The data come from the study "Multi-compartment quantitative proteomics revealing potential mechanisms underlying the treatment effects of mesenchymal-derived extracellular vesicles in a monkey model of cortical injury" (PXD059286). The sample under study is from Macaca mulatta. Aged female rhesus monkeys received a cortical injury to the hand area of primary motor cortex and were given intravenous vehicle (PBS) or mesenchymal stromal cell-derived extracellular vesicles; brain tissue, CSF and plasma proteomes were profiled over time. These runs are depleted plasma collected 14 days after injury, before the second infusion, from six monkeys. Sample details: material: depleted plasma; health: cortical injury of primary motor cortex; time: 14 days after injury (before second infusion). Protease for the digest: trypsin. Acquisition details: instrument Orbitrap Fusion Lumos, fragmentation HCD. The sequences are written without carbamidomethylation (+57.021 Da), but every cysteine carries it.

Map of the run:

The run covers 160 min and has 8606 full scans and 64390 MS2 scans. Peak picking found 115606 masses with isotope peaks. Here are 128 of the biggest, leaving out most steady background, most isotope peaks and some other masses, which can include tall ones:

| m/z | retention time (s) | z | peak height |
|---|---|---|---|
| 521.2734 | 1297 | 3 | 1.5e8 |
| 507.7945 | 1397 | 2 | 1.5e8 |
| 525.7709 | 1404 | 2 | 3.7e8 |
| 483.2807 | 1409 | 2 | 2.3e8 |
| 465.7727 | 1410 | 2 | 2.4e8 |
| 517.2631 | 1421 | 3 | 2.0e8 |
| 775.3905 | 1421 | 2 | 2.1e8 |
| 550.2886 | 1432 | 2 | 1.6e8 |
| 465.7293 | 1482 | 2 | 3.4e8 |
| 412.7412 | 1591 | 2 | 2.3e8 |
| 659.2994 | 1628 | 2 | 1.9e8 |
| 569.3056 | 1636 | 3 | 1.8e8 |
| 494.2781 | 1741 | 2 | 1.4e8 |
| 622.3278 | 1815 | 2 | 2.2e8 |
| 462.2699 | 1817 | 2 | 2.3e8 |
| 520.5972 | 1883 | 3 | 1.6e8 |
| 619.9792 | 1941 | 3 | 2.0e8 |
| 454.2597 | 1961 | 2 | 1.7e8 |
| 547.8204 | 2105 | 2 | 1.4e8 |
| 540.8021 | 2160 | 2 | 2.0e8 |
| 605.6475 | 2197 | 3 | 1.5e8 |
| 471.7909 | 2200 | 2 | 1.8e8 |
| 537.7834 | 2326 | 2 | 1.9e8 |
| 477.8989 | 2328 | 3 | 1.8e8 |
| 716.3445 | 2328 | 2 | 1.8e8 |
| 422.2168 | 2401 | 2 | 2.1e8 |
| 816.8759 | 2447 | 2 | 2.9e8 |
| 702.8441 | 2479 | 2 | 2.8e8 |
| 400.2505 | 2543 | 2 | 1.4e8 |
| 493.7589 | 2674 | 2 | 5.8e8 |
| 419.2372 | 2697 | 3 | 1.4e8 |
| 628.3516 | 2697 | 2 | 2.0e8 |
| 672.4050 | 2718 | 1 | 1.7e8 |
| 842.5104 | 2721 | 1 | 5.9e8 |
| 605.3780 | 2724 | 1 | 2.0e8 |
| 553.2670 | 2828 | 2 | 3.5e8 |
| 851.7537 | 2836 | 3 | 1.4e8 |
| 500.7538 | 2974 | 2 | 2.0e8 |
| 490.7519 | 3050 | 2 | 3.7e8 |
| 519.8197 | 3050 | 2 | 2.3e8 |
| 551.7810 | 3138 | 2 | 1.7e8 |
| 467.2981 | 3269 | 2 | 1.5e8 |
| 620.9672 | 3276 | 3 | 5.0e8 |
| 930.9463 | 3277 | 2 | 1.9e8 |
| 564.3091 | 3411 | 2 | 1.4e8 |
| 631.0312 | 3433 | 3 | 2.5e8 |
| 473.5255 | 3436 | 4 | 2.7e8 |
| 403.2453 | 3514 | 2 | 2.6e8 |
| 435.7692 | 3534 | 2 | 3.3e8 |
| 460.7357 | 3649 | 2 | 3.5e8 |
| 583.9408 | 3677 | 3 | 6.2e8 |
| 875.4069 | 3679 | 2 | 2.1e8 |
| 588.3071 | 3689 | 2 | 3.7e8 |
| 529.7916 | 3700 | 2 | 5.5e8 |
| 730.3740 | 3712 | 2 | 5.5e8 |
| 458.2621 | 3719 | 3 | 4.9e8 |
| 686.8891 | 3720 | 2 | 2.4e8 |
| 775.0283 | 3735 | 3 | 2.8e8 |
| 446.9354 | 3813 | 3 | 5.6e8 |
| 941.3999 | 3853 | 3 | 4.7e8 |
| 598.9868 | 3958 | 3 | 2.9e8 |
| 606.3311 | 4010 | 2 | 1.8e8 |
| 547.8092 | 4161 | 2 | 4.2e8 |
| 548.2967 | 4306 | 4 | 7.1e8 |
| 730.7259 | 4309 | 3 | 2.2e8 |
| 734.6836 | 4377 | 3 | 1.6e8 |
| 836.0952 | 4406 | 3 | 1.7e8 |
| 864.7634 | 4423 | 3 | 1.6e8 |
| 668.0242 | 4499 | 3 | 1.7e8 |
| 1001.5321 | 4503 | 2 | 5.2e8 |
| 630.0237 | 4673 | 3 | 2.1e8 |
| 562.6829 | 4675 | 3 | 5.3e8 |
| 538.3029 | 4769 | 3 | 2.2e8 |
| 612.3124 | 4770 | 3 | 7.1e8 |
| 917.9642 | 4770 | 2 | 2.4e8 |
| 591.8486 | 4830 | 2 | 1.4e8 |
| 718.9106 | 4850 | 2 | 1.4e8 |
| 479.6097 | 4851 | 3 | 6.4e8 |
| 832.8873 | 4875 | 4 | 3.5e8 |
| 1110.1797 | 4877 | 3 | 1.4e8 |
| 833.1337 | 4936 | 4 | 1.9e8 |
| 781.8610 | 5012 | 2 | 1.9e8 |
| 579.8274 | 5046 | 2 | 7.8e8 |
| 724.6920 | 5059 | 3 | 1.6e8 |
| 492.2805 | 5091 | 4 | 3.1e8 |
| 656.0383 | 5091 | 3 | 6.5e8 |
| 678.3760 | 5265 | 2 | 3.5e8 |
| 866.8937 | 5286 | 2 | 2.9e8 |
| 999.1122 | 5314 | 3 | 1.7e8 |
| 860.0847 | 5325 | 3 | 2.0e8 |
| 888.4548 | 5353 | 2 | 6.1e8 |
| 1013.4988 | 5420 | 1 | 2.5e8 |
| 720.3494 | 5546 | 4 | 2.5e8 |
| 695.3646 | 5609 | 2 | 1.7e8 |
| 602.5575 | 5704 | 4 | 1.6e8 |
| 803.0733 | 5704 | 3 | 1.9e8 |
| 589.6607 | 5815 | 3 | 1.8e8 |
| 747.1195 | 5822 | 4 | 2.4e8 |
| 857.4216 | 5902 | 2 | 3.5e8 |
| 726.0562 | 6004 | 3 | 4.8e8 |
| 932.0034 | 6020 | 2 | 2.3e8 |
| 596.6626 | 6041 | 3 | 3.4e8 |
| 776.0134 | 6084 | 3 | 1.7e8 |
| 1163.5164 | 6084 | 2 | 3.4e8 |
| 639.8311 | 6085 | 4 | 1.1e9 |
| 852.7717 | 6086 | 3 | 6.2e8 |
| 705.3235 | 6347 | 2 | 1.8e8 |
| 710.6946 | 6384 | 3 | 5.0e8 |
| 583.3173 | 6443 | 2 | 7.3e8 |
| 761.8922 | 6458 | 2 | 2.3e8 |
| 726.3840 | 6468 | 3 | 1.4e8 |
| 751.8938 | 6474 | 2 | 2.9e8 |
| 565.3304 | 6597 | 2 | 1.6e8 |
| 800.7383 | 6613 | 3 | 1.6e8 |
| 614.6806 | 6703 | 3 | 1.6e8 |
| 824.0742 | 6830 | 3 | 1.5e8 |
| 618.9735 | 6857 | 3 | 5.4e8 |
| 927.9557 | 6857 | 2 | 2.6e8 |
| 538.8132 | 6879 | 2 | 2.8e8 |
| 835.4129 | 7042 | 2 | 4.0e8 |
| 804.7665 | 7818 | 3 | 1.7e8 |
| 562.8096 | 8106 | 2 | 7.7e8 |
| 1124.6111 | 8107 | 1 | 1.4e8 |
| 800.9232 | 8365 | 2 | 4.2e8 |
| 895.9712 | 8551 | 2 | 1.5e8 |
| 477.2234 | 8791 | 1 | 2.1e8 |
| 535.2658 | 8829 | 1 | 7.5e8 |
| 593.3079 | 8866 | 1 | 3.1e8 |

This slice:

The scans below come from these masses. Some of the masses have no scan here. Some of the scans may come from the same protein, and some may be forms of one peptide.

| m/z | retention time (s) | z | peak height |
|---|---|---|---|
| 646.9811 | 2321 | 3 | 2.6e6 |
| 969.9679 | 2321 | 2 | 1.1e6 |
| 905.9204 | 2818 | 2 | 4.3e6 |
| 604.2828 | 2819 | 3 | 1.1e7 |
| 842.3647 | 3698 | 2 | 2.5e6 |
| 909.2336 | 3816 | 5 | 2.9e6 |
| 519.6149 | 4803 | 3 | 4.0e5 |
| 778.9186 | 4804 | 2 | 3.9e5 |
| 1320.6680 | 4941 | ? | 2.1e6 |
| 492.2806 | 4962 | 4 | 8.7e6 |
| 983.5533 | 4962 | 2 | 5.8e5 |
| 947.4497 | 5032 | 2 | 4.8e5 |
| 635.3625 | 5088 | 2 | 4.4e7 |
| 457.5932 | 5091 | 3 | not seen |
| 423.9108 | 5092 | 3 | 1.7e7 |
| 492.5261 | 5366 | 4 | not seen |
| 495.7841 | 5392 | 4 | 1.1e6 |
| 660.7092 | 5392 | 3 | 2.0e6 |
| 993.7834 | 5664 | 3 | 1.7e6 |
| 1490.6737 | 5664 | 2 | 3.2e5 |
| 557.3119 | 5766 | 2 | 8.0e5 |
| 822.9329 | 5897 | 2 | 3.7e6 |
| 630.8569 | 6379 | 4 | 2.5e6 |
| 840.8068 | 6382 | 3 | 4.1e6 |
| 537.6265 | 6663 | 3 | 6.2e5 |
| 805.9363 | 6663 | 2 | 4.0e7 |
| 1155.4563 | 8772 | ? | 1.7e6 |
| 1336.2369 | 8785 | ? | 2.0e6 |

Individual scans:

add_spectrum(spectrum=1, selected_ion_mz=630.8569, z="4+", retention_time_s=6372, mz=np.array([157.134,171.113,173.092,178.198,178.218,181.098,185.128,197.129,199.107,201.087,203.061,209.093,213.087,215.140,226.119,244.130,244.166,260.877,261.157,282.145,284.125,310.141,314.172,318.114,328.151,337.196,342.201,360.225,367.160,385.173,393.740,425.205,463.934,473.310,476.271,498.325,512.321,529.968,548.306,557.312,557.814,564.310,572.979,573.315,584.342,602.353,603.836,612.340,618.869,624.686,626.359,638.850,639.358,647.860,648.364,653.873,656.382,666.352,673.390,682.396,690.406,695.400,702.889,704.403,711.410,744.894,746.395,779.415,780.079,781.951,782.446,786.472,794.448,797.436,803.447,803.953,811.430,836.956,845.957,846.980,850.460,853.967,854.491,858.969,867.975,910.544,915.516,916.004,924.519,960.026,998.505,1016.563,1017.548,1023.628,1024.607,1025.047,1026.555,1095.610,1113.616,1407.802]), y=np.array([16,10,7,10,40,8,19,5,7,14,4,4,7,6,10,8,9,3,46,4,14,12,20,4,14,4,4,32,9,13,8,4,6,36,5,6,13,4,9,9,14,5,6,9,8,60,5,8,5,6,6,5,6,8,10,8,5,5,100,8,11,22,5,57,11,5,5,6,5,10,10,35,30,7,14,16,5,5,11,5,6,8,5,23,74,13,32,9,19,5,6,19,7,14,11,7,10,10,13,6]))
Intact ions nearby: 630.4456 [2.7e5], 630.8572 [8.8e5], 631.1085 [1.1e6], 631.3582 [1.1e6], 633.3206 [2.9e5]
Sequence: LAEQLRAKLPDATPTELAELVNK - 99%
Peak identities: 157.134 [a2+]; 171.113 [internal TP-CO]; 173.092 [internal AT]; 181.098 [internal TP-H2O]; 185.128 [b2+]; 199.107 [internal TP]; 201.087 [internal AE]; 213.087 [internal PD]; 244.130 [y2-NH3+]; 261.157 [y2+]; 284.125 [internal PDA]; 310.141 [internal PTE-H2O]; 314.172 [b3+]; 328.151 [internal PTE]; 337.196 [y6++]; 342.201 [internal ELV]; 360.225 [y3+]; 385.173 [internal PDAT]; 393.740 [y7++]; 425.205 [b4-NH3+]; 473.310 [y4+]; 512.321 [b9++]; 548.306 [y10-H2O++]; 557.312 [y10++]; 584.342 [y5-H2O+]; 602.353 [y5+]; 626.359 [p-H2O++++]; 653.873 [b12++]; 673.390 [y6+]; 695.400 [b13-H2O++]; 704.403 [b13++]; 711.410 [b6+]; 782.446 [b7+]; 786.472 [y7+]; 794.448 [b15-H2O++]; 797.436 [y15-NH3++]; 803.447 [b15++]; 803.953 [b15++ M+1]; 858.969 [b16-H2O++]; 867.975 [b16++]; 910.544 [b8+]; 915.516 [y8+]; 916.004 [b17-NH3++]; 924.519 [b17++]; 960.026 [b18++]; 1016.563 [y9+]; 1023.628 [b9+]; 1095.610 [y10-H2O+]; 1113.616 [y10+]; 1407.802 [b13+]

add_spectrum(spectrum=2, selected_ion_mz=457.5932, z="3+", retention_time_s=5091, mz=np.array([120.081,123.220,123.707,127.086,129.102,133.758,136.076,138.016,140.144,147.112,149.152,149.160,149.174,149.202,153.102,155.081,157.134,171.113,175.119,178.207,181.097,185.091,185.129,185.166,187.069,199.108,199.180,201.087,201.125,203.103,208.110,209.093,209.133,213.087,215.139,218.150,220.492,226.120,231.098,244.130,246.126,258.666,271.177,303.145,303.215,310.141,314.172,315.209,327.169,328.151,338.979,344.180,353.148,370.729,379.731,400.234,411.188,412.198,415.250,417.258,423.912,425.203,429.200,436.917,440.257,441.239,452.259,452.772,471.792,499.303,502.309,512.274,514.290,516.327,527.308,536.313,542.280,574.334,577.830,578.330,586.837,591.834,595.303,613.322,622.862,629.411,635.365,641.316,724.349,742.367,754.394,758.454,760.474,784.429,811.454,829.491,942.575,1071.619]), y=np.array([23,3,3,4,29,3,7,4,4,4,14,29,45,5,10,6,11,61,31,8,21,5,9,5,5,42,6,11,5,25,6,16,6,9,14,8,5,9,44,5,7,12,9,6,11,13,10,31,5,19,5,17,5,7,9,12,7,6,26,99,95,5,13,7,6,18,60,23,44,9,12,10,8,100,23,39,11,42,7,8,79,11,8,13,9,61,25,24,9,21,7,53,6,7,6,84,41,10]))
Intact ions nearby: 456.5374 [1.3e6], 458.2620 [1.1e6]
Sequence: TPTELAELVNKR - 99%
Peak identities: 157.134 [internal LA-CO]; 171.113 [a2+]; 175.119 [y1+]; 181.097 [b2-H2O+]; 185.129 [internal LA]; 199.108 [b2+]; 201.087 [internal AE]; 203.103 [internal TE-CO]; 209.133 [y3++]; 213.087 [internal TE-H2O]; 231.098 [internal TE]; 258.666 [y4++]; 303.215 [y2+]; 310.141 [internal PTE-H2O]; 314.172 [internal ELA]; 315.209 [y5++]; 328.151 [internal PTE]; 344.180 [internal TEL]; 370.729 [y6-H2O++]; 379.731 [y6++]; 400.234 [y3-NH3+]; 411.188 [b4-H2O+]; 415.250 [y7++]; 417.258 [y3+]; 423.912 [y11+++]; 429.200 [b4+]; 441.239 [internal PTEL]; 471.792 [y8++]; 499.303 [y4-NH3+]; 512.274 [internal PTELA]; 514.290 [a5+]; 516.327 [y4+]; 527.308 [y9-H2O++]; 536.313 [y9++]; 542.280 [b5+]; 577.830 [y10-H2O++]; 578.330 [y10-H2O++ M+1]; 586.837 [y10++]; 613.322 [b6+]; 629.411 [y5+]; 635.365 [y11++]; 641.316 [internal PTELAE]; 724.349 [b7-H2O+]; 742.367 [b7+]; 758.454 [y6+]; 829.491 [y7+]; 942.575 [y8+]; 1071.619 [y9+]

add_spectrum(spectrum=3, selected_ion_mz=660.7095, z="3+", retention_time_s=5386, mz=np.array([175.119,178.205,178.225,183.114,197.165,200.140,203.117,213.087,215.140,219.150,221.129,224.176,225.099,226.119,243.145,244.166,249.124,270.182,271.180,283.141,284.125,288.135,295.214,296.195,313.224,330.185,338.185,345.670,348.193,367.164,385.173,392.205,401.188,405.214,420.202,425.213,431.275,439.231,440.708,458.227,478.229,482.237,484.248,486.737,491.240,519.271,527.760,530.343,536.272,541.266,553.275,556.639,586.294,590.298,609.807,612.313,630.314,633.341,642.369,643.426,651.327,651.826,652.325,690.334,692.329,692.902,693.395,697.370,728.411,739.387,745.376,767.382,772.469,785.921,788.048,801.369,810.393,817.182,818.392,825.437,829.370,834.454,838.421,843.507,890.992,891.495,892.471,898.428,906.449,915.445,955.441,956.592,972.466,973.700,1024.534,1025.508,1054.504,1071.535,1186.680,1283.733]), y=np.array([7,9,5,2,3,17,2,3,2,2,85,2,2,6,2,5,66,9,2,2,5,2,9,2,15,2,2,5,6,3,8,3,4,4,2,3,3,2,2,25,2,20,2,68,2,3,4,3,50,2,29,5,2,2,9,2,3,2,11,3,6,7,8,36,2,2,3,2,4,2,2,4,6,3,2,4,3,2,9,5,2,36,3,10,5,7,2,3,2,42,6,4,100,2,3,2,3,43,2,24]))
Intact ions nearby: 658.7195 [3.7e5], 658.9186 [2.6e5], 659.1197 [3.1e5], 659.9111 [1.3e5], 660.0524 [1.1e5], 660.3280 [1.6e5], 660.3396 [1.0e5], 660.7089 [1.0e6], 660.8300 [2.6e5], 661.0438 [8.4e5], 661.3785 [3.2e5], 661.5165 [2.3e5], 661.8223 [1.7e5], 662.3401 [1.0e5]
Sequence: AKLPDATPTELAELVNK[+14.0157]R - 85%
Peak identities: 175.119 [y1+]; 183.114 [b2-NH3+]; 200.140 [b2+]; 295.214 [b3-H2O+]; 296.195 [b3-NH3+]; 313.224 [b3+]; 431.275 [y3+]; 530.343 [y4+]; 556.639 [y15+++]; 642.369 [y11++]; 643.426 [y5+]; 728.411 [y13++]; 772.469 [y6+]; 785.921 [y14++]; 834.454 [y15++]; 843.507 [y7+]; 890.992 [y16++]; 891.495 [y16++ M+1]; 956.592 [y8+]; 1024.534 [b10+]; 1186.680 [y10+]; 1283.733 [y11+]

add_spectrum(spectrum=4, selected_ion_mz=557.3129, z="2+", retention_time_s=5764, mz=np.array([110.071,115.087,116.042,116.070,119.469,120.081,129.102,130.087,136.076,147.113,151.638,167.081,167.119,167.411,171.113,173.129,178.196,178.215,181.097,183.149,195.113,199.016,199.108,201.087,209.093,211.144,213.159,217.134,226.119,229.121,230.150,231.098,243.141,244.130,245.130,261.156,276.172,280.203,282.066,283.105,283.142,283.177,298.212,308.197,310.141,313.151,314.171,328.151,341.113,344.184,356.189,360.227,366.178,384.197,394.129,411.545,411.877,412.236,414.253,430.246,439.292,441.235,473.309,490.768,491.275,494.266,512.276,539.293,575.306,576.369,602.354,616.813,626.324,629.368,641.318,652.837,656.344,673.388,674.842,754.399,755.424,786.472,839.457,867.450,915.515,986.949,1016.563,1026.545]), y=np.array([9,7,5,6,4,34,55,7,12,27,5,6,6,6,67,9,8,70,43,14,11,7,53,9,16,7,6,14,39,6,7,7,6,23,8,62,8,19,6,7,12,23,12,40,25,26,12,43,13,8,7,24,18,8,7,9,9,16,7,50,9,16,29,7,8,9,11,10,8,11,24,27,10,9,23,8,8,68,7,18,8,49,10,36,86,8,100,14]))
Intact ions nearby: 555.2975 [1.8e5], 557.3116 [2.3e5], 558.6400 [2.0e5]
Relative to scan 1, this peptide measures about 1406.79 Da lighter. The peaks in common include scan 1's y2+, y3+, y4+, y5+, y6+, y7+, y8+ and y9+.
Sequence: PTELAELVNK - 99%
Peak identities: 129.102 [y1-H2O+]; 130.087 [y1-NH3+]; 147.113 [y1+]; 171.113 [a2+]; 181.097 [b2-H2O+]; 199.108 [b2+]; 201.087 [internal AE]; 213.159 [internal LV]; 231.098 [internal TE]; 244.130 [y2-NH3+]; 261.156 [y2+]; 310.141 [b3-H2O+]; 314.171 [internal ELA]; 328.151 [b3+]; 344.184 [internal TEL]; 360.227 [y3+]; 441.235 [b4+]; 473.309 [y4+]; 494.266 [b5-H2O+]; 512.276 [b5+]; 602.354 [y5+]; 641.318 [b6+]; 673.388 [y6+]; 754.399 [b7+]; 786.472 [y7+]; 915.515 [y8+]; 1016.563 [y9+]

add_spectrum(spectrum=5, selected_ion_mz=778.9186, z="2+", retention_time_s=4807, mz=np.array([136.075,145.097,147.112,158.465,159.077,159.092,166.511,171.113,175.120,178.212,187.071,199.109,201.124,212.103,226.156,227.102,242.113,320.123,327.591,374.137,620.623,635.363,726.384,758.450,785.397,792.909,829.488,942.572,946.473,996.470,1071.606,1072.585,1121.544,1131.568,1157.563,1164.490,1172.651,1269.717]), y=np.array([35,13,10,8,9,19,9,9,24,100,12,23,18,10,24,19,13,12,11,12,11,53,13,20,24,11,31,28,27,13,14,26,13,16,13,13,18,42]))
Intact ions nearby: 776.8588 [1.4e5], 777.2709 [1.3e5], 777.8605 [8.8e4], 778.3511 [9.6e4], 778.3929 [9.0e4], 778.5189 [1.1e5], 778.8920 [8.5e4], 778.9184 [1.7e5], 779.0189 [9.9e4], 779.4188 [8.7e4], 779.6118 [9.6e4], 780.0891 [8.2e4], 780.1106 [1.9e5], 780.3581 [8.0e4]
Relative to scan 2, the neutral mass is about 186.06 Da heavier. The peaks in common include that scan's y1+, y6+, y7+, y8+, y9+ and y11++.
Sequence: DATPTELAELVNKR - 99%
Peak identities: 159.077 [a2+]; 175.120 [y1+]; 187.071 [b2+]; 635.363 [y11++]; 758.450 [y6+]; 829.488 [y7+]; 942.572 [y8+]; 1071.606 [y9+]; 1172.651 [y10+]; 1269.717 [y11+]

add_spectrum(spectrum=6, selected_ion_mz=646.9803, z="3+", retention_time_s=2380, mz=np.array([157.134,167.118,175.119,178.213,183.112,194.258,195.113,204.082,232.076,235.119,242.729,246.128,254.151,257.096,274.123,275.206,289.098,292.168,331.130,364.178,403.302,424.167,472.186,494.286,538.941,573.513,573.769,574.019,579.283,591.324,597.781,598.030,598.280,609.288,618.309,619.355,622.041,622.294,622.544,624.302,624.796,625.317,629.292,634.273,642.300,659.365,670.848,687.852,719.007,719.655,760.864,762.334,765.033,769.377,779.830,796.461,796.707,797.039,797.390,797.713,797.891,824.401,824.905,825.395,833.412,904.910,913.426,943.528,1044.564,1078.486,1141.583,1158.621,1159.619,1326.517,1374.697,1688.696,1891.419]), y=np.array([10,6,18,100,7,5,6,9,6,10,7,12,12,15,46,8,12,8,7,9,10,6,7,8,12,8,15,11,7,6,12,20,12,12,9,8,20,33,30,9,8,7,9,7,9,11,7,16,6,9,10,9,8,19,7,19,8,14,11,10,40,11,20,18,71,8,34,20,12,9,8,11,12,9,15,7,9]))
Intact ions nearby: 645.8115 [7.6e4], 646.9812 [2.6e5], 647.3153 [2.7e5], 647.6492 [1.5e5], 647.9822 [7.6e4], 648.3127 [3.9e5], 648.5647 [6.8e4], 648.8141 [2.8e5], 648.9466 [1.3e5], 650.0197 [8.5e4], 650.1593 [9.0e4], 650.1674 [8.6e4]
Sequence: LCAGYSENTFTEYKKK - 99%
Peak identities: 246.128 [a2+]; 274.123 [b2+]; 275.206 [y2+]; 289.098 [internal CAG]; 403.302 [y3+]; 609.288 [y15+++]; 634.273 [b6-H2O+]; 687.852 [y11++]; 760.864 [y12-NH3++]; 769.377 [y12++]; 796.461 [y6+]; 797.891 [y13++]; 824.401 [y14-H2O++]; 824.905 [y14-NH3++]; 833.412 [y14++]; 904.910 [y15-NH3++]; 913.426 [y15++]; 943.528 [y7+]; 1044.564 [y8+]; 1141.583 [y9-NH3+]; 1158.621 [y9+]; 1159.619 [y9+ M+1]; 1374.697 [y11+]

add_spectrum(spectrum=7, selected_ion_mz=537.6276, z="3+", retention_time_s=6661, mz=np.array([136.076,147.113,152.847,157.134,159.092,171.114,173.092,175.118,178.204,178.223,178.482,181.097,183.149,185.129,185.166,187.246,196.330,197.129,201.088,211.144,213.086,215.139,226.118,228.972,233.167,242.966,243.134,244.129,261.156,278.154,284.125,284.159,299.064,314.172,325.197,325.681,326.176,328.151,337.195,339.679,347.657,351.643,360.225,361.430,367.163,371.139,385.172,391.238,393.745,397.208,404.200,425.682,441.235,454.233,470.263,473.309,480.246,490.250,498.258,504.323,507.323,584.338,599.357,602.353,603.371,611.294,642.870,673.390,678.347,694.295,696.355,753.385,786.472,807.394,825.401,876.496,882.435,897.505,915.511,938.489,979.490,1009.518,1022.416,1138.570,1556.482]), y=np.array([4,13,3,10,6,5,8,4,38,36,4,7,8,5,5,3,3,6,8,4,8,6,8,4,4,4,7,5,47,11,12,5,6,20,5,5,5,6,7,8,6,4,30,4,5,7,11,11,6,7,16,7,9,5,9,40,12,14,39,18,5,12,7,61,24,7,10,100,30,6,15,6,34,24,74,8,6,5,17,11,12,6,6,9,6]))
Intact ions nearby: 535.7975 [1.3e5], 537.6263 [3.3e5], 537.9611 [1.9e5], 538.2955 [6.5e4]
Relative to scan 4, the neutral mass is about 497.25 Da heavier. Shared peaks include that scan's y1+, y2+, y3+, y4+, y5+, y6+, y7+ and y8+. Moved by the same mass: scan 4's b2+ to 696.355 (b7+ here), b3+ to 825.401 (b8+ here), b4+ to 938.489 (b9+ here), b5+ to 1009.518 (b10+ here), b6+ to 1138.570 (b11+ here).
Sequence: LPDATPTELAELVNK - 95%
Peak identities: 147.113 [y1+]; 157.134 [internal LA-CO]; 173.092 [internal AT]; 183.149 [a2+]; 185.129 [internal LA]; 201.088 [internal AE]; 211.144 [b2+]; 213.086 [internal PD]; 215.139 [internal EL-CO]; 243.134 [internal EL]; 244.129 [y2-NH3+]; 261.156 [y2+]; 284.125 [internal PDA]; 314.172 [internal ELA]; 326.176 [b3+]; 328.151 [internal PTE]; 337.195 [y6++]; 360.225 [y3+]; 385.172 [internal PDAT]; 393.745 [y7++]; 397.208 [b4+]; 441.235 [internal PTEL]; 470.263 [a5+]; 473.309 [y4+]; 480.246 [b5-H2O+]; 498.258 [b5+]; 584.338 [y5-H2O+]; 602.353 [y5+]; 673.390 [y6+]; 678.347 [b7-H2O+]; 696.355 [b7+]; 786.472 [y7+]; 807.394 [b8-H2O+]; 825.401 [b8+]; 897.505 [y8-H2O+]; 915.511 [y8+]; 938.489 [b9+]; 1009.518 [b10+]; 1138.570 [b11+]

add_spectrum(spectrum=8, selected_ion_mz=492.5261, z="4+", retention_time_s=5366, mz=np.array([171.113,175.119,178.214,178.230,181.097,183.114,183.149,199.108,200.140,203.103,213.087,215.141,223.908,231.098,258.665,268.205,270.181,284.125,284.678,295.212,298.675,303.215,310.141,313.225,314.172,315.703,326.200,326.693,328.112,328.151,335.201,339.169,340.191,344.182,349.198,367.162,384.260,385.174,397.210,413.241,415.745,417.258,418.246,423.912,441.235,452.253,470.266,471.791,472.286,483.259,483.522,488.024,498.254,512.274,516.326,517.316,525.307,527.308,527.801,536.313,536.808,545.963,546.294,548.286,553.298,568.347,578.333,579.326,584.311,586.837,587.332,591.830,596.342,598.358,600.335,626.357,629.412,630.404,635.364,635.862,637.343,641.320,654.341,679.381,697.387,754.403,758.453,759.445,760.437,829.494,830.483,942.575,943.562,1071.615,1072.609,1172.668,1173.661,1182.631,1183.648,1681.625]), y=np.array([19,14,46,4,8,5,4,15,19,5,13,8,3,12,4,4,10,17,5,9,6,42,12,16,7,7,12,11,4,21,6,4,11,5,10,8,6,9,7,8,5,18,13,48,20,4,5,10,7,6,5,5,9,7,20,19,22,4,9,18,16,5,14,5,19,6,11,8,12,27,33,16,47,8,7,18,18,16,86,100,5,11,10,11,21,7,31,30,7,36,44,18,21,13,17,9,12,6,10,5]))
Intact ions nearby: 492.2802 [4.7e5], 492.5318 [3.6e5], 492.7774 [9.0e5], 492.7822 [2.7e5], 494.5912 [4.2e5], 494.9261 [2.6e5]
Relative to scan 3, the neutral mass is about 13.03 Da lighter. The peaks in common include that scan's b2+, b3+ and y1+. Moved by the same mass: scan 3's y3+ to 418.246, y4+ to 517.316, y5+ to 630.404, y6+ to 759.445, y7+ to 830.483.
Sequence: AKLPDATPTELAELVN[+0.9840]KR - 98%
Peak identities: 171.113 [internal TP-CO]; 175.119 [y1+]; 181.097 [internal TP-H2O]; 183.114 [b2-NH3+]; 199.108 [internal TP]; 200.140 [b2+]; 203.103 [internal TE-CO]; 213.087 [internal PD]; 231.098 [internal TE]; 284.125 [internal PDA]; 295.212 [b3-H2O+]; 298.675 [b6++]; 303.215 [y2+]; 310.141 [internal PTE-H2O]; 313.225 [b3+]; 314.172 [internal ELA]; 315.703 [y5++]; 328.151 [internal PTE]; 340.191 [b7-H2O++]; 344.182 [internal TEL]; 349.198 [b7++]; 385.174 [internal PDAT]; 397.210 [internal LPDA]; 413.241 [internal AELV]; 415.745 [y7++]; 418.246 [y3+]; 441.235 [internal PTEL]; 472.286 [y8++]; 488.024 [p-H2O++++]; 512.274 [internal PTELA]; 517.316 [y4+]; 525.307 [b5+]; 527.801 [y9-H2O++]; 536.808 [y9++]; 568.347 [a6+]; 578.333 [b6-H2O+]; 579.326 [b6-NH3+]; 587.332 [y10++]; 596.342 [b6+]; 630.404 [y5+]; 635.862 [y11++]; 641.320 [internal PTELAE]; 679.381 [b7-H2O+]; 697.387 [b7+]; 759.445 [y6+]; 830.483 [y7+]; 943.562 [y8+]; 1072.609 [y9+]; 1173.661 [y10+]

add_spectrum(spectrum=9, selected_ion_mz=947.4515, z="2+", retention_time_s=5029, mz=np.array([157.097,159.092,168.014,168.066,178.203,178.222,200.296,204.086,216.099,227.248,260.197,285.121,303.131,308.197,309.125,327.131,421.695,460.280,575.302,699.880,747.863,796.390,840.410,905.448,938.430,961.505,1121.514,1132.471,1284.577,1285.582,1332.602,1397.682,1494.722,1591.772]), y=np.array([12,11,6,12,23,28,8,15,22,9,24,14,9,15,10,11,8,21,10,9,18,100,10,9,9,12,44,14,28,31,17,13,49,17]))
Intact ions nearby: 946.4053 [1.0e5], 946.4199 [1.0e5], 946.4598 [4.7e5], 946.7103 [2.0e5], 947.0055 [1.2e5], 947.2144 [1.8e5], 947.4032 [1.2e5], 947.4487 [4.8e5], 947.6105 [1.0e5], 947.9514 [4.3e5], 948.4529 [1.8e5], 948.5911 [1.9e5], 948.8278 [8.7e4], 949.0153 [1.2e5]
Sequence: TNSPPLYCGSEIDAELK - 99%
Peak identities: 216.099 [b2+]; 260.197 [y2+]; 285.121 [b3-H2O+]; 303.131 [b3+]; 308.197 [internal PPL]; 460.280 [y4+]; 575.302 [y5+]; 747.863 [y13++]; 796.390 [y14++]; 1121.514 [y10+]; 1284.577 [y11+]; 1285.582 [y11+ M+1]; 1494.722 [y13+]; 1591.772 [y14+]

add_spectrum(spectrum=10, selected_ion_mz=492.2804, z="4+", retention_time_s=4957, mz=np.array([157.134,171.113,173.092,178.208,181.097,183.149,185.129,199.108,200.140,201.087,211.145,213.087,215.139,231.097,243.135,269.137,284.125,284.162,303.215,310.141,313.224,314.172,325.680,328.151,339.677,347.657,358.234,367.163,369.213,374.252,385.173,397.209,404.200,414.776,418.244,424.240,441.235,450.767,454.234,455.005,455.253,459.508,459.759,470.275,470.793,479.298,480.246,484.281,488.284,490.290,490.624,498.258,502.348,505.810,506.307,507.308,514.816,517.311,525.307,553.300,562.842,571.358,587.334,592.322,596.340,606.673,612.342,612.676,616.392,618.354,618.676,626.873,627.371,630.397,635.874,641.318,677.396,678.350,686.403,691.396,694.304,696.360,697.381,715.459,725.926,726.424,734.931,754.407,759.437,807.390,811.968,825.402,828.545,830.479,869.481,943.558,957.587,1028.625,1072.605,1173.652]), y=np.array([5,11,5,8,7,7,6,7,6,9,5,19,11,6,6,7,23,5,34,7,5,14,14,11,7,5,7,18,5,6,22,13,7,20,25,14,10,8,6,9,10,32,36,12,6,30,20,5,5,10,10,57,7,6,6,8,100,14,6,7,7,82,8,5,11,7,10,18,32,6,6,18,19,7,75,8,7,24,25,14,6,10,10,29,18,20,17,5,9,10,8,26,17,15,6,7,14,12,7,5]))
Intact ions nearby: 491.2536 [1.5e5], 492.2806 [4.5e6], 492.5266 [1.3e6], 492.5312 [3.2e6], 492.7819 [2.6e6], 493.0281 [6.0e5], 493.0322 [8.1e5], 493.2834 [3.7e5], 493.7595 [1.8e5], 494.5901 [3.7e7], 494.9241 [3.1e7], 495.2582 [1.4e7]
Compared with scan 7, the neutral mass is about 355.23 Da heavier. Recurring here: that scan's b2+, b4+, b5+, b7+ and b8+. Shifted by that mass: that scan's y1+ to 502.348 (y4+ here), y2+ to 616.392 (y5+ here), y3+ to 715.459 (y6+ here), y4+ to 828.545 (y7+ here), y5+ to 957.587 (y8+ here).
Sequence: LPDATPTELAELVNKRAK - 95%
Peak identities: 157.134 [internal LA-CO]; 171.113 [internal TP-CO]; 173.092 [internal AT]; 181.097 [internal TP-H2O]; 183.149 [a2+]; 185.129 [internal LA]; 199.108 [internal TP]; 200.140 [y2-H2O+]; 201.087 [internal AE]; 211.145 [b2+]; 213.087 [internal PD]; 215.139 [internal EL-CO]; 231.097 [internal TE]; 243.135 [internal EL]; 284.125 [internal PDA]; 310.141 [internal PTE-H2O]; 314.172 [internal ELA]; 328.151 [internal PTE]; 358.234 [y6++]; 369.213 [a4+]; 374.252 [y3+]; 385.173 [internal PDAT]; 397.209 [b4+]; 414.776 [y7++]; 441.235 [internal PTEL]; 479.298 [y8++]; 480.246 [b5-H2O+]; 490.290 [y13+++]; 490.624 [y13+++ M+1]; 498.258 [b5+]; 502.348 [y4+]; 505.810 [y9-H2O++]; 506.307 [y9-NH3++]; 514.816 [y9++]; 562.842 [y10-NH3++]; 571.358 [y10++]; 616.392 [y5+]; 626.873 [y11-H2O++]; 627.371 [y11-NH3++]; 635.874 [y11++]; 641.318 [internal PTELAE]; 677.396 [y12-H2O++]; 678.350 [b7-H2O+]; 686.403 [y12++]; 696.360 [b7+]; 715.459 [y6+]; 725.926 [y13-H2O++]; 726.424 [y13-NH3++]; 734.931 [y13++]; 807.390 [b8-H2O+]; 811.968 [y15-H2O++]; 825.402 [b8+]; 828.545 [y7+]; 869.481 [y16-H2O++]; 957.587 [y8+]; 1028.625 [y9+]

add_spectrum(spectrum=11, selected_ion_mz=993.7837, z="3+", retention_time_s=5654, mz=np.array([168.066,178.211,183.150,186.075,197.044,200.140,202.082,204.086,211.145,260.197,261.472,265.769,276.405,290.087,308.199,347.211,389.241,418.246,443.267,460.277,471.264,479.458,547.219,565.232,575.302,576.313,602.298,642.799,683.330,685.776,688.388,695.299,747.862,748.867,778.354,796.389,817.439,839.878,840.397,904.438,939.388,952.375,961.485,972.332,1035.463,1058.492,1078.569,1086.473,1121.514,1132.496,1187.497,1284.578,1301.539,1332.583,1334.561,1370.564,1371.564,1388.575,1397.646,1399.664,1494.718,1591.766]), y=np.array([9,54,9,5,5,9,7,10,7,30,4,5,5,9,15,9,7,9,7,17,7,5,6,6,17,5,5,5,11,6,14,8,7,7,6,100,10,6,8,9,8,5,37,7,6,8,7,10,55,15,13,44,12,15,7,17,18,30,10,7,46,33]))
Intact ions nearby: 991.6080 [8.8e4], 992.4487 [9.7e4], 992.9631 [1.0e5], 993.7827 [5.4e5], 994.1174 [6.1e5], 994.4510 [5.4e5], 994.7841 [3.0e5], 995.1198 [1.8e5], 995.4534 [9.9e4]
Relative to scan 9, this peptide measures about 1085.44 Da heavier. The peaks in common include scan 9's y4+, y5+, y10+, y11+, y13+, y13++, y14+ and y14++. Moved by the same mass: scan 9's b2+ to 1301.539 (b11+ here), b3+ to 1388.575 (b12+ here).
Sequence: AKFASNCCFTNSPPLYCGSEIDAELK - 99%
Peak identities: 183.150 [internal PL-CO]; 200.140 [b2+]; 202.082 [internal SN]; 211.145 [internal PL]; 260.197 [y2+]; 308.199 [internal PPL]; 347.211 [b3+]; 389.241 [y3+]; 418.246 [b4+]; 460.277 [y4+]; 471.264 [internal PPLY]; 575.302 [y5+]; 602.298 [b6-NH3+]; 642.799 [y11++]; 688.388 [y6+]; 747.862 [y13++]; 796.389 [y14++]; 817.439 [y7+]; 839.878 [b15-NH3++]; 939.388 [b8+]; 961.485 [y9+]; 1121.514 [y10+]; 1187.497 [b10+]; 1284.578 [y11+]; 1301.539 [b11+]; 1370.564 [b12-H2O+]; 1371.564 [b12-H2O+ M+1]; 1388.575 [b12+]; 1494.718 [y13+]; 1591.766 [y14+]

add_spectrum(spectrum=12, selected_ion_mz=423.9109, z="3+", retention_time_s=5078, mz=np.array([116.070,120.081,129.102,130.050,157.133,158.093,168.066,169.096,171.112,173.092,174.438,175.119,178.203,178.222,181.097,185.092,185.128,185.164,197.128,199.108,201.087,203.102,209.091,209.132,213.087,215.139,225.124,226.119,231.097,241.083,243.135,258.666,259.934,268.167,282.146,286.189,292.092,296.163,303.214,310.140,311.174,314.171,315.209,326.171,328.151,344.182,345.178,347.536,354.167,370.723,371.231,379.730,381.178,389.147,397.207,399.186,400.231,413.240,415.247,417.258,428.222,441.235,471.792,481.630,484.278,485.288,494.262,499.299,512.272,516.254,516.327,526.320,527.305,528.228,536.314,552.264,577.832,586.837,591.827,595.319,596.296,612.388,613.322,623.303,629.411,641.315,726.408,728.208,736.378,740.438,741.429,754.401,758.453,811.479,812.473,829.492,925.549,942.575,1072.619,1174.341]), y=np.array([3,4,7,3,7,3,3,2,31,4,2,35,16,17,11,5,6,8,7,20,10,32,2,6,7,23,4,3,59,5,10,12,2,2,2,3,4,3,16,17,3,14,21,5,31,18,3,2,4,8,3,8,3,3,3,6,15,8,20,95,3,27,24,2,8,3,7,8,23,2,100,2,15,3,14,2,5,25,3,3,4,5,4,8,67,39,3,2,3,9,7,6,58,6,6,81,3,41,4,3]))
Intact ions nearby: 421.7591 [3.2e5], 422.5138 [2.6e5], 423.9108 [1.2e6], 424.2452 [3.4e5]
Relative to scan 2, this peptide measures about 101.05 Da lighter. Recurring here: scan 2's y6+, y6++, y7+, y7++, y8+, y8++, y9++ and y10++. Moved by the same mass: that scan's b4+ to 328.151 (b3+ here), b5+ to 441.235 (b4+ here), b6+ to 512.272 (b5+ here), b7+ to 641.315 (b6+ here).
Sequence: PTELAELVNKR - 99%
Peak identities: 157.133 [internal LA-CO]; 158.093 [y1-NH3+]; 171.112 [a2+]; 173.092 [internal AE-CO]; 175.119 [y1+]; 181.097 [b2-H2O+]; 185.128 [internal LA]; 199.108 [b2+]; 201.087 [internal AE]; 203.102 [internal TE-CO]; 209.132 [y3++]; 213.087 [internal TE-H2O]; 215.139 [internal EL-CO]; 225.124 [internal EL-H2O]; 231.097 [internal TE]; 243.135 [internal EL]; 258.666 [y4++]; 286.189 [y2-NH3+]; 296.163 [internal ELA-H2O]; 303.214 [y2+]; 310.140 [b3-H2O+]; 314.171 [internal ELA]; 315.209 [y5++]; 326.171 [internal TEL-H2O]; 328.151 [b3+]; 344.182 [internal TEL]; 370.723 [y6-H2O++]; 379.730 [y6++]; 400.231 [y3-NH3+]; 413.240 [a4+]; 415.247 [y7++]; 417.258 [y3+]; 441.235 [b4+]; 471.792 [y8++]; 484.278 [a5+]; 494.262 [b5-H2O+]; 499.299 [y4-NH3+]; 512.272 [b5+]; 516.327 [y4+]; 527.305 [y9-H2O++]; 536.314 [y9++]; 577.832 [y10-H2O++]; 586.837 [y10++]; 612.388 [y5-NH3+]; 613.322 [a6+]; 623.303 [b6-H2O+]; 629.411 [y5+]; 641.315 [b6+]; 726.408 [a7+]; 740.438 [y6-H2O+]; 741.429 [y6-NH3+]; 754.401 [b7+]; 758.453 [y6+]; 811.479 [y7-H2O+]; 829.492 [y7+]; 925.549 [y8-NH3+]; 942.575 [y8+]

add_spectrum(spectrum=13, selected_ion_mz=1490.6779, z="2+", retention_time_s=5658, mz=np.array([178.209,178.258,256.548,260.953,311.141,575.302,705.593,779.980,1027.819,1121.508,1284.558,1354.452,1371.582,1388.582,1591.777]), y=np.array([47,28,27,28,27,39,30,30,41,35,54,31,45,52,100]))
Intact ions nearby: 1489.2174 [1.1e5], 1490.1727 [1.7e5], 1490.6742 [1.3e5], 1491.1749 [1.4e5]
Sequence: AKFASNCCFTNSPPLYCGSEIDAELK with an M+1 precursor - 60%
Peak identities: 575.302 [y5+]; 1121.508 [y10+]; 1284.558 [y11+]; 1388.582 [b12+]; 1591.777 [y14+]

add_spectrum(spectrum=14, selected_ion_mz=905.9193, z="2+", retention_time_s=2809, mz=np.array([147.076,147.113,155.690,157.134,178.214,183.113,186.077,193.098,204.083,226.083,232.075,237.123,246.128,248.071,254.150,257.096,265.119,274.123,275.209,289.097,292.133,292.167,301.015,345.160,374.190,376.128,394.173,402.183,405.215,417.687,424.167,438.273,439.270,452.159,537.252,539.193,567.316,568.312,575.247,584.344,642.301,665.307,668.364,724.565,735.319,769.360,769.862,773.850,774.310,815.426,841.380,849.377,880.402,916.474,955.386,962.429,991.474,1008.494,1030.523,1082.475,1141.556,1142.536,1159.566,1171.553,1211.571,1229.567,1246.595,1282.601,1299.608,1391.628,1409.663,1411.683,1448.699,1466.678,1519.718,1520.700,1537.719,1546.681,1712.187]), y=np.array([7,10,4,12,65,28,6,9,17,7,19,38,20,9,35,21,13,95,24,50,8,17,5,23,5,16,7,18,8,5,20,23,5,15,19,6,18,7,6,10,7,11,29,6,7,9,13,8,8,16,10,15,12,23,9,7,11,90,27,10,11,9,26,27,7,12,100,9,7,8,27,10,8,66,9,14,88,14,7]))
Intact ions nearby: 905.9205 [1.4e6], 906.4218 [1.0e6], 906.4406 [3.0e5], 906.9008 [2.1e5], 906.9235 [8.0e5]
Against scan 6, the neutral mass is about 128.10 Da lighter. Shared peaks include scan 6's b2+ and y2+. Moved by the same mass: that scan's y6+ to 668.364 (y5+ here), y7+ to 815.426 (y6+ here), y8+ to 916.474 (y7+ here), y9+ to 1030.523 (y8+ here), y11+ to 1246.595 (y10+ here).
Sequence: LCAGYSENTFTEYKK - 99%
Peak identities: 147.113 [y1+]; 232.075 [internal CA]; 246.128 [a2+]; 274.123 [b2+]; 275.209 [y2+]; 289.097 [internal CAG]; 292.167 [internal YK]; 345.160 [b3+]; 402.183 [b4+]; 438.273 [y3+]; 452.159 [internal CAGY]; 567.316 [y4+]; 668.364 [y5+]; 769.360 [y13++]; 769.862 [y13++ M+1]; 815.426 [y6+]; 849.377 [y14++]; 916.474 [y7+]; 1030.523 [y8+]; 1141.556 [y9-H2O+]; 1142.536 [y9-NH3+]; 1159.566 [y9+]; 1229.567 [y10-NH3+]; 1246.595 [y10+]; 1409.663 [y11+]; 1466.678 [y12+]; 1519.718 [y13-H2O+]; 1520.700 [y13-NH3+]; 1537.719 [y13+]

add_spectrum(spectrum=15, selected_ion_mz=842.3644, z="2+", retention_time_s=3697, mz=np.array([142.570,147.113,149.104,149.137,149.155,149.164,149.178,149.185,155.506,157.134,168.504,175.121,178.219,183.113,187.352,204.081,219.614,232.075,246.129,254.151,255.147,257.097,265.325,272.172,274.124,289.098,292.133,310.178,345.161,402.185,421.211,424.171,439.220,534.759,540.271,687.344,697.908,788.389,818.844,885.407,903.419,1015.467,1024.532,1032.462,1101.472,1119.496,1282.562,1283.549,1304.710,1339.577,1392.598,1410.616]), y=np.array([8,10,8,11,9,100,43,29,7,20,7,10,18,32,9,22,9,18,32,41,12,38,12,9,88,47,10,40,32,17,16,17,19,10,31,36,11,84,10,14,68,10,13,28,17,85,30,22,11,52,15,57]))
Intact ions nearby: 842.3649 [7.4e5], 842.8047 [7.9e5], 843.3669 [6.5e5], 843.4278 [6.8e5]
Relative to scan 14, this peptide measures about 127.11 Da lighter. Shared peaks include that scan's b2+, b3+, b4+ and y1+. Moved by the same mass: scan 14's y8+ to 903.419 (y7+ here), y9+ to 1032.462 (y8+ here), y10+ to 1119.496 (y9+ here), y11+ to 1282.562 (y10+ here), y12+ to 1339.577 (y11+ here).
Sequence: LCAGYSEN[+0.9840]TFTEYK - 99%
Peak identities: 147.113 [y1+]; 204.081 [internal CA-CO]; 232.075 [internal CA]; 246.129 [a2+]; 274.124 [b2+]; 289.098 [internal CAG]; 292.133 [internal AGY]; 310.178 [y2+]; 345.161 [b3+]; 402.185 [b4+]; 421.211 [y3-H2O+]; 439.220 [y3+]; 540.271 [y4+]; 687.344 [y5+]; 788.389 [y6+]; 885.407 [y7-H2O+]; 903.419 [y7+]; 1032.462 [y8+]; 1101.472 [y9-H2O+]; 1119.496 [y9+]; 1282.562 [y10+]; 1339.577 [y11+]; 1392.598 [y12-H2O+]; 1410.616 [y12+]

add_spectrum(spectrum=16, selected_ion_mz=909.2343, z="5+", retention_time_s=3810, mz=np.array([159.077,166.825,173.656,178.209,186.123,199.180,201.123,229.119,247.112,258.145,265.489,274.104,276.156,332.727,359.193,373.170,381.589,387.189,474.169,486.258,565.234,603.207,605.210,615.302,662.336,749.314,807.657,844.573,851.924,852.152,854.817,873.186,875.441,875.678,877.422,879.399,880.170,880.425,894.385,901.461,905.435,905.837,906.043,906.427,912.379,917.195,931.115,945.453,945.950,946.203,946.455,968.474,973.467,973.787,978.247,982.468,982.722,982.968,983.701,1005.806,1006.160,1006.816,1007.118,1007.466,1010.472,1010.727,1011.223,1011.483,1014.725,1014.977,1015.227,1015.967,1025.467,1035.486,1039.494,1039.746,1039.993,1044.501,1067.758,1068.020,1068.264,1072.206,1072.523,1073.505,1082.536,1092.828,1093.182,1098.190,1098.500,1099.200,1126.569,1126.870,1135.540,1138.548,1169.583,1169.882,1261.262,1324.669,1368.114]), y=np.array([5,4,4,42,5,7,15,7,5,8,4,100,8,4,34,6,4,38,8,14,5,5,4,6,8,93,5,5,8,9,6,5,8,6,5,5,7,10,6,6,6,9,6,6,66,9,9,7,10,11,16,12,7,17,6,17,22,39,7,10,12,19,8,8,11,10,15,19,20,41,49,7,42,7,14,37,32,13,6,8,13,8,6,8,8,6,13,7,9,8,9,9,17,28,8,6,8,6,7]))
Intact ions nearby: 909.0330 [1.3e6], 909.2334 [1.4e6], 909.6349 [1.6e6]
Sequence: no peptide assigned

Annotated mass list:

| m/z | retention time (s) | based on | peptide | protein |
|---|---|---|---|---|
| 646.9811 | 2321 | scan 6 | LCAGYSENTFTEYKKK | Vitamin D-binding protein (G7MT44) |
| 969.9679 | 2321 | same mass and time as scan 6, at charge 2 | LCAGYSENTFTEYKKK | Vitamin D-binding protein (G7MT44) |
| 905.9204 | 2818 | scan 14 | LCAGYSENTFTEYKK | Vitamin D-binding protein (G7MT44) |
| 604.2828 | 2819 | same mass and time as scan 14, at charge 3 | LCAGYSENTFTEYKK | Vitamin D-binding protein (G7MT44) |
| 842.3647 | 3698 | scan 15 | LCAGYSEN[+0.9840]TFTEYK | Vitamin D-binding protein (G7MT44) |
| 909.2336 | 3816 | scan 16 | unknown | - |
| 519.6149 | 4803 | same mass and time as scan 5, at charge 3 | DATPTELAELVNKR | Vitamin D-binding protein (G7MT44) |
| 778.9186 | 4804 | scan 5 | DATPTELAELVNKR | Vitamin D-binding protein (G7MT44) |
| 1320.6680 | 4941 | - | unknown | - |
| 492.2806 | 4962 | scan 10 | LPDATPTELAELVNKRAK | Vitamin D-binding protein (G7MT44) |
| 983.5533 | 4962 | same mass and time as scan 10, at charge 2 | LPDATPTELAELVNKRAK | Vitamin D-binding protein (G7MT44) |
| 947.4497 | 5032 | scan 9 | TNSPPLYCGSEIDAELK | Vitamin D-binding protein (G7MT44) |
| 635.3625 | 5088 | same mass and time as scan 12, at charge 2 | PTELAELVNKR | Vitamin D-binding protein (G7MT44) |
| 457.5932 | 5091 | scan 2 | TPTELAELVNKR | Vitamin D-binding protein (G7MT44) |
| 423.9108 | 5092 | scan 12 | PTELAELVNKR | Vitamin D-binding protein (G7MT44) |
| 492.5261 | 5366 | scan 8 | AKLPDATPTELAELVN[+0.9840]KR | Vitamin D-binding protein (G7MT44) |
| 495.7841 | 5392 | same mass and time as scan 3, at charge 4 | AKLPDATPTELAELVNK[+14.0157]R | Vitamin D-binding protein (G7MT44) |
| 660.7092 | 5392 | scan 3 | AKLPDATPTELAELVNK[+14.0157]R | Vitamin D-binding protein (G7MT44) |
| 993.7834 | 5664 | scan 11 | AKFASNCCFTNSPPLYCGSEIDAELK | Vitamin D-binding protein (G7MT44) |
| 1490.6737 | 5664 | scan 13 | AKFASNCCFTNSPPLYCGSEIDAELK with an M+1 precursor (uncertain) | Vitamin D-binding protein (G7MT44), if the peptide is right |
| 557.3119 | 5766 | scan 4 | PTELAELVNK | Vitamin D-binding protein (G7MT44) |
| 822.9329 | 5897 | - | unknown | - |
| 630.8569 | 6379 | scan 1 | LAEQLRAKLPDATPTELAELVNK | Vitamin D-binding protein (G7MT44) |
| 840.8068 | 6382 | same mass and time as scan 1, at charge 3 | LAEQLRAKLPDATPTELAELVNK | Vitamin D-binding protein (G7MT44) |
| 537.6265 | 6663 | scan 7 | LPDATPTELAELVNK | Vitamin D-binding protein (G7MT44) |
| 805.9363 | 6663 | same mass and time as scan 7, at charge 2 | LPDATPTELAELVNK | Vitamin D-binding protein (G7MT44) |
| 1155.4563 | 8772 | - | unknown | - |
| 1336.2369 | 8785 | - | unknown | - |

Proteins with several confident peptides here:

- Scans 1, 2, 3, 4, 5, 6, 7, 8, 9, 10, 11, 12, 14 and 15: 13 peptides of Vitamin D-binding protein (GC, G7MT44). These scans cover residues 422-487 of its 490 residues. Scan 13 may belong here too.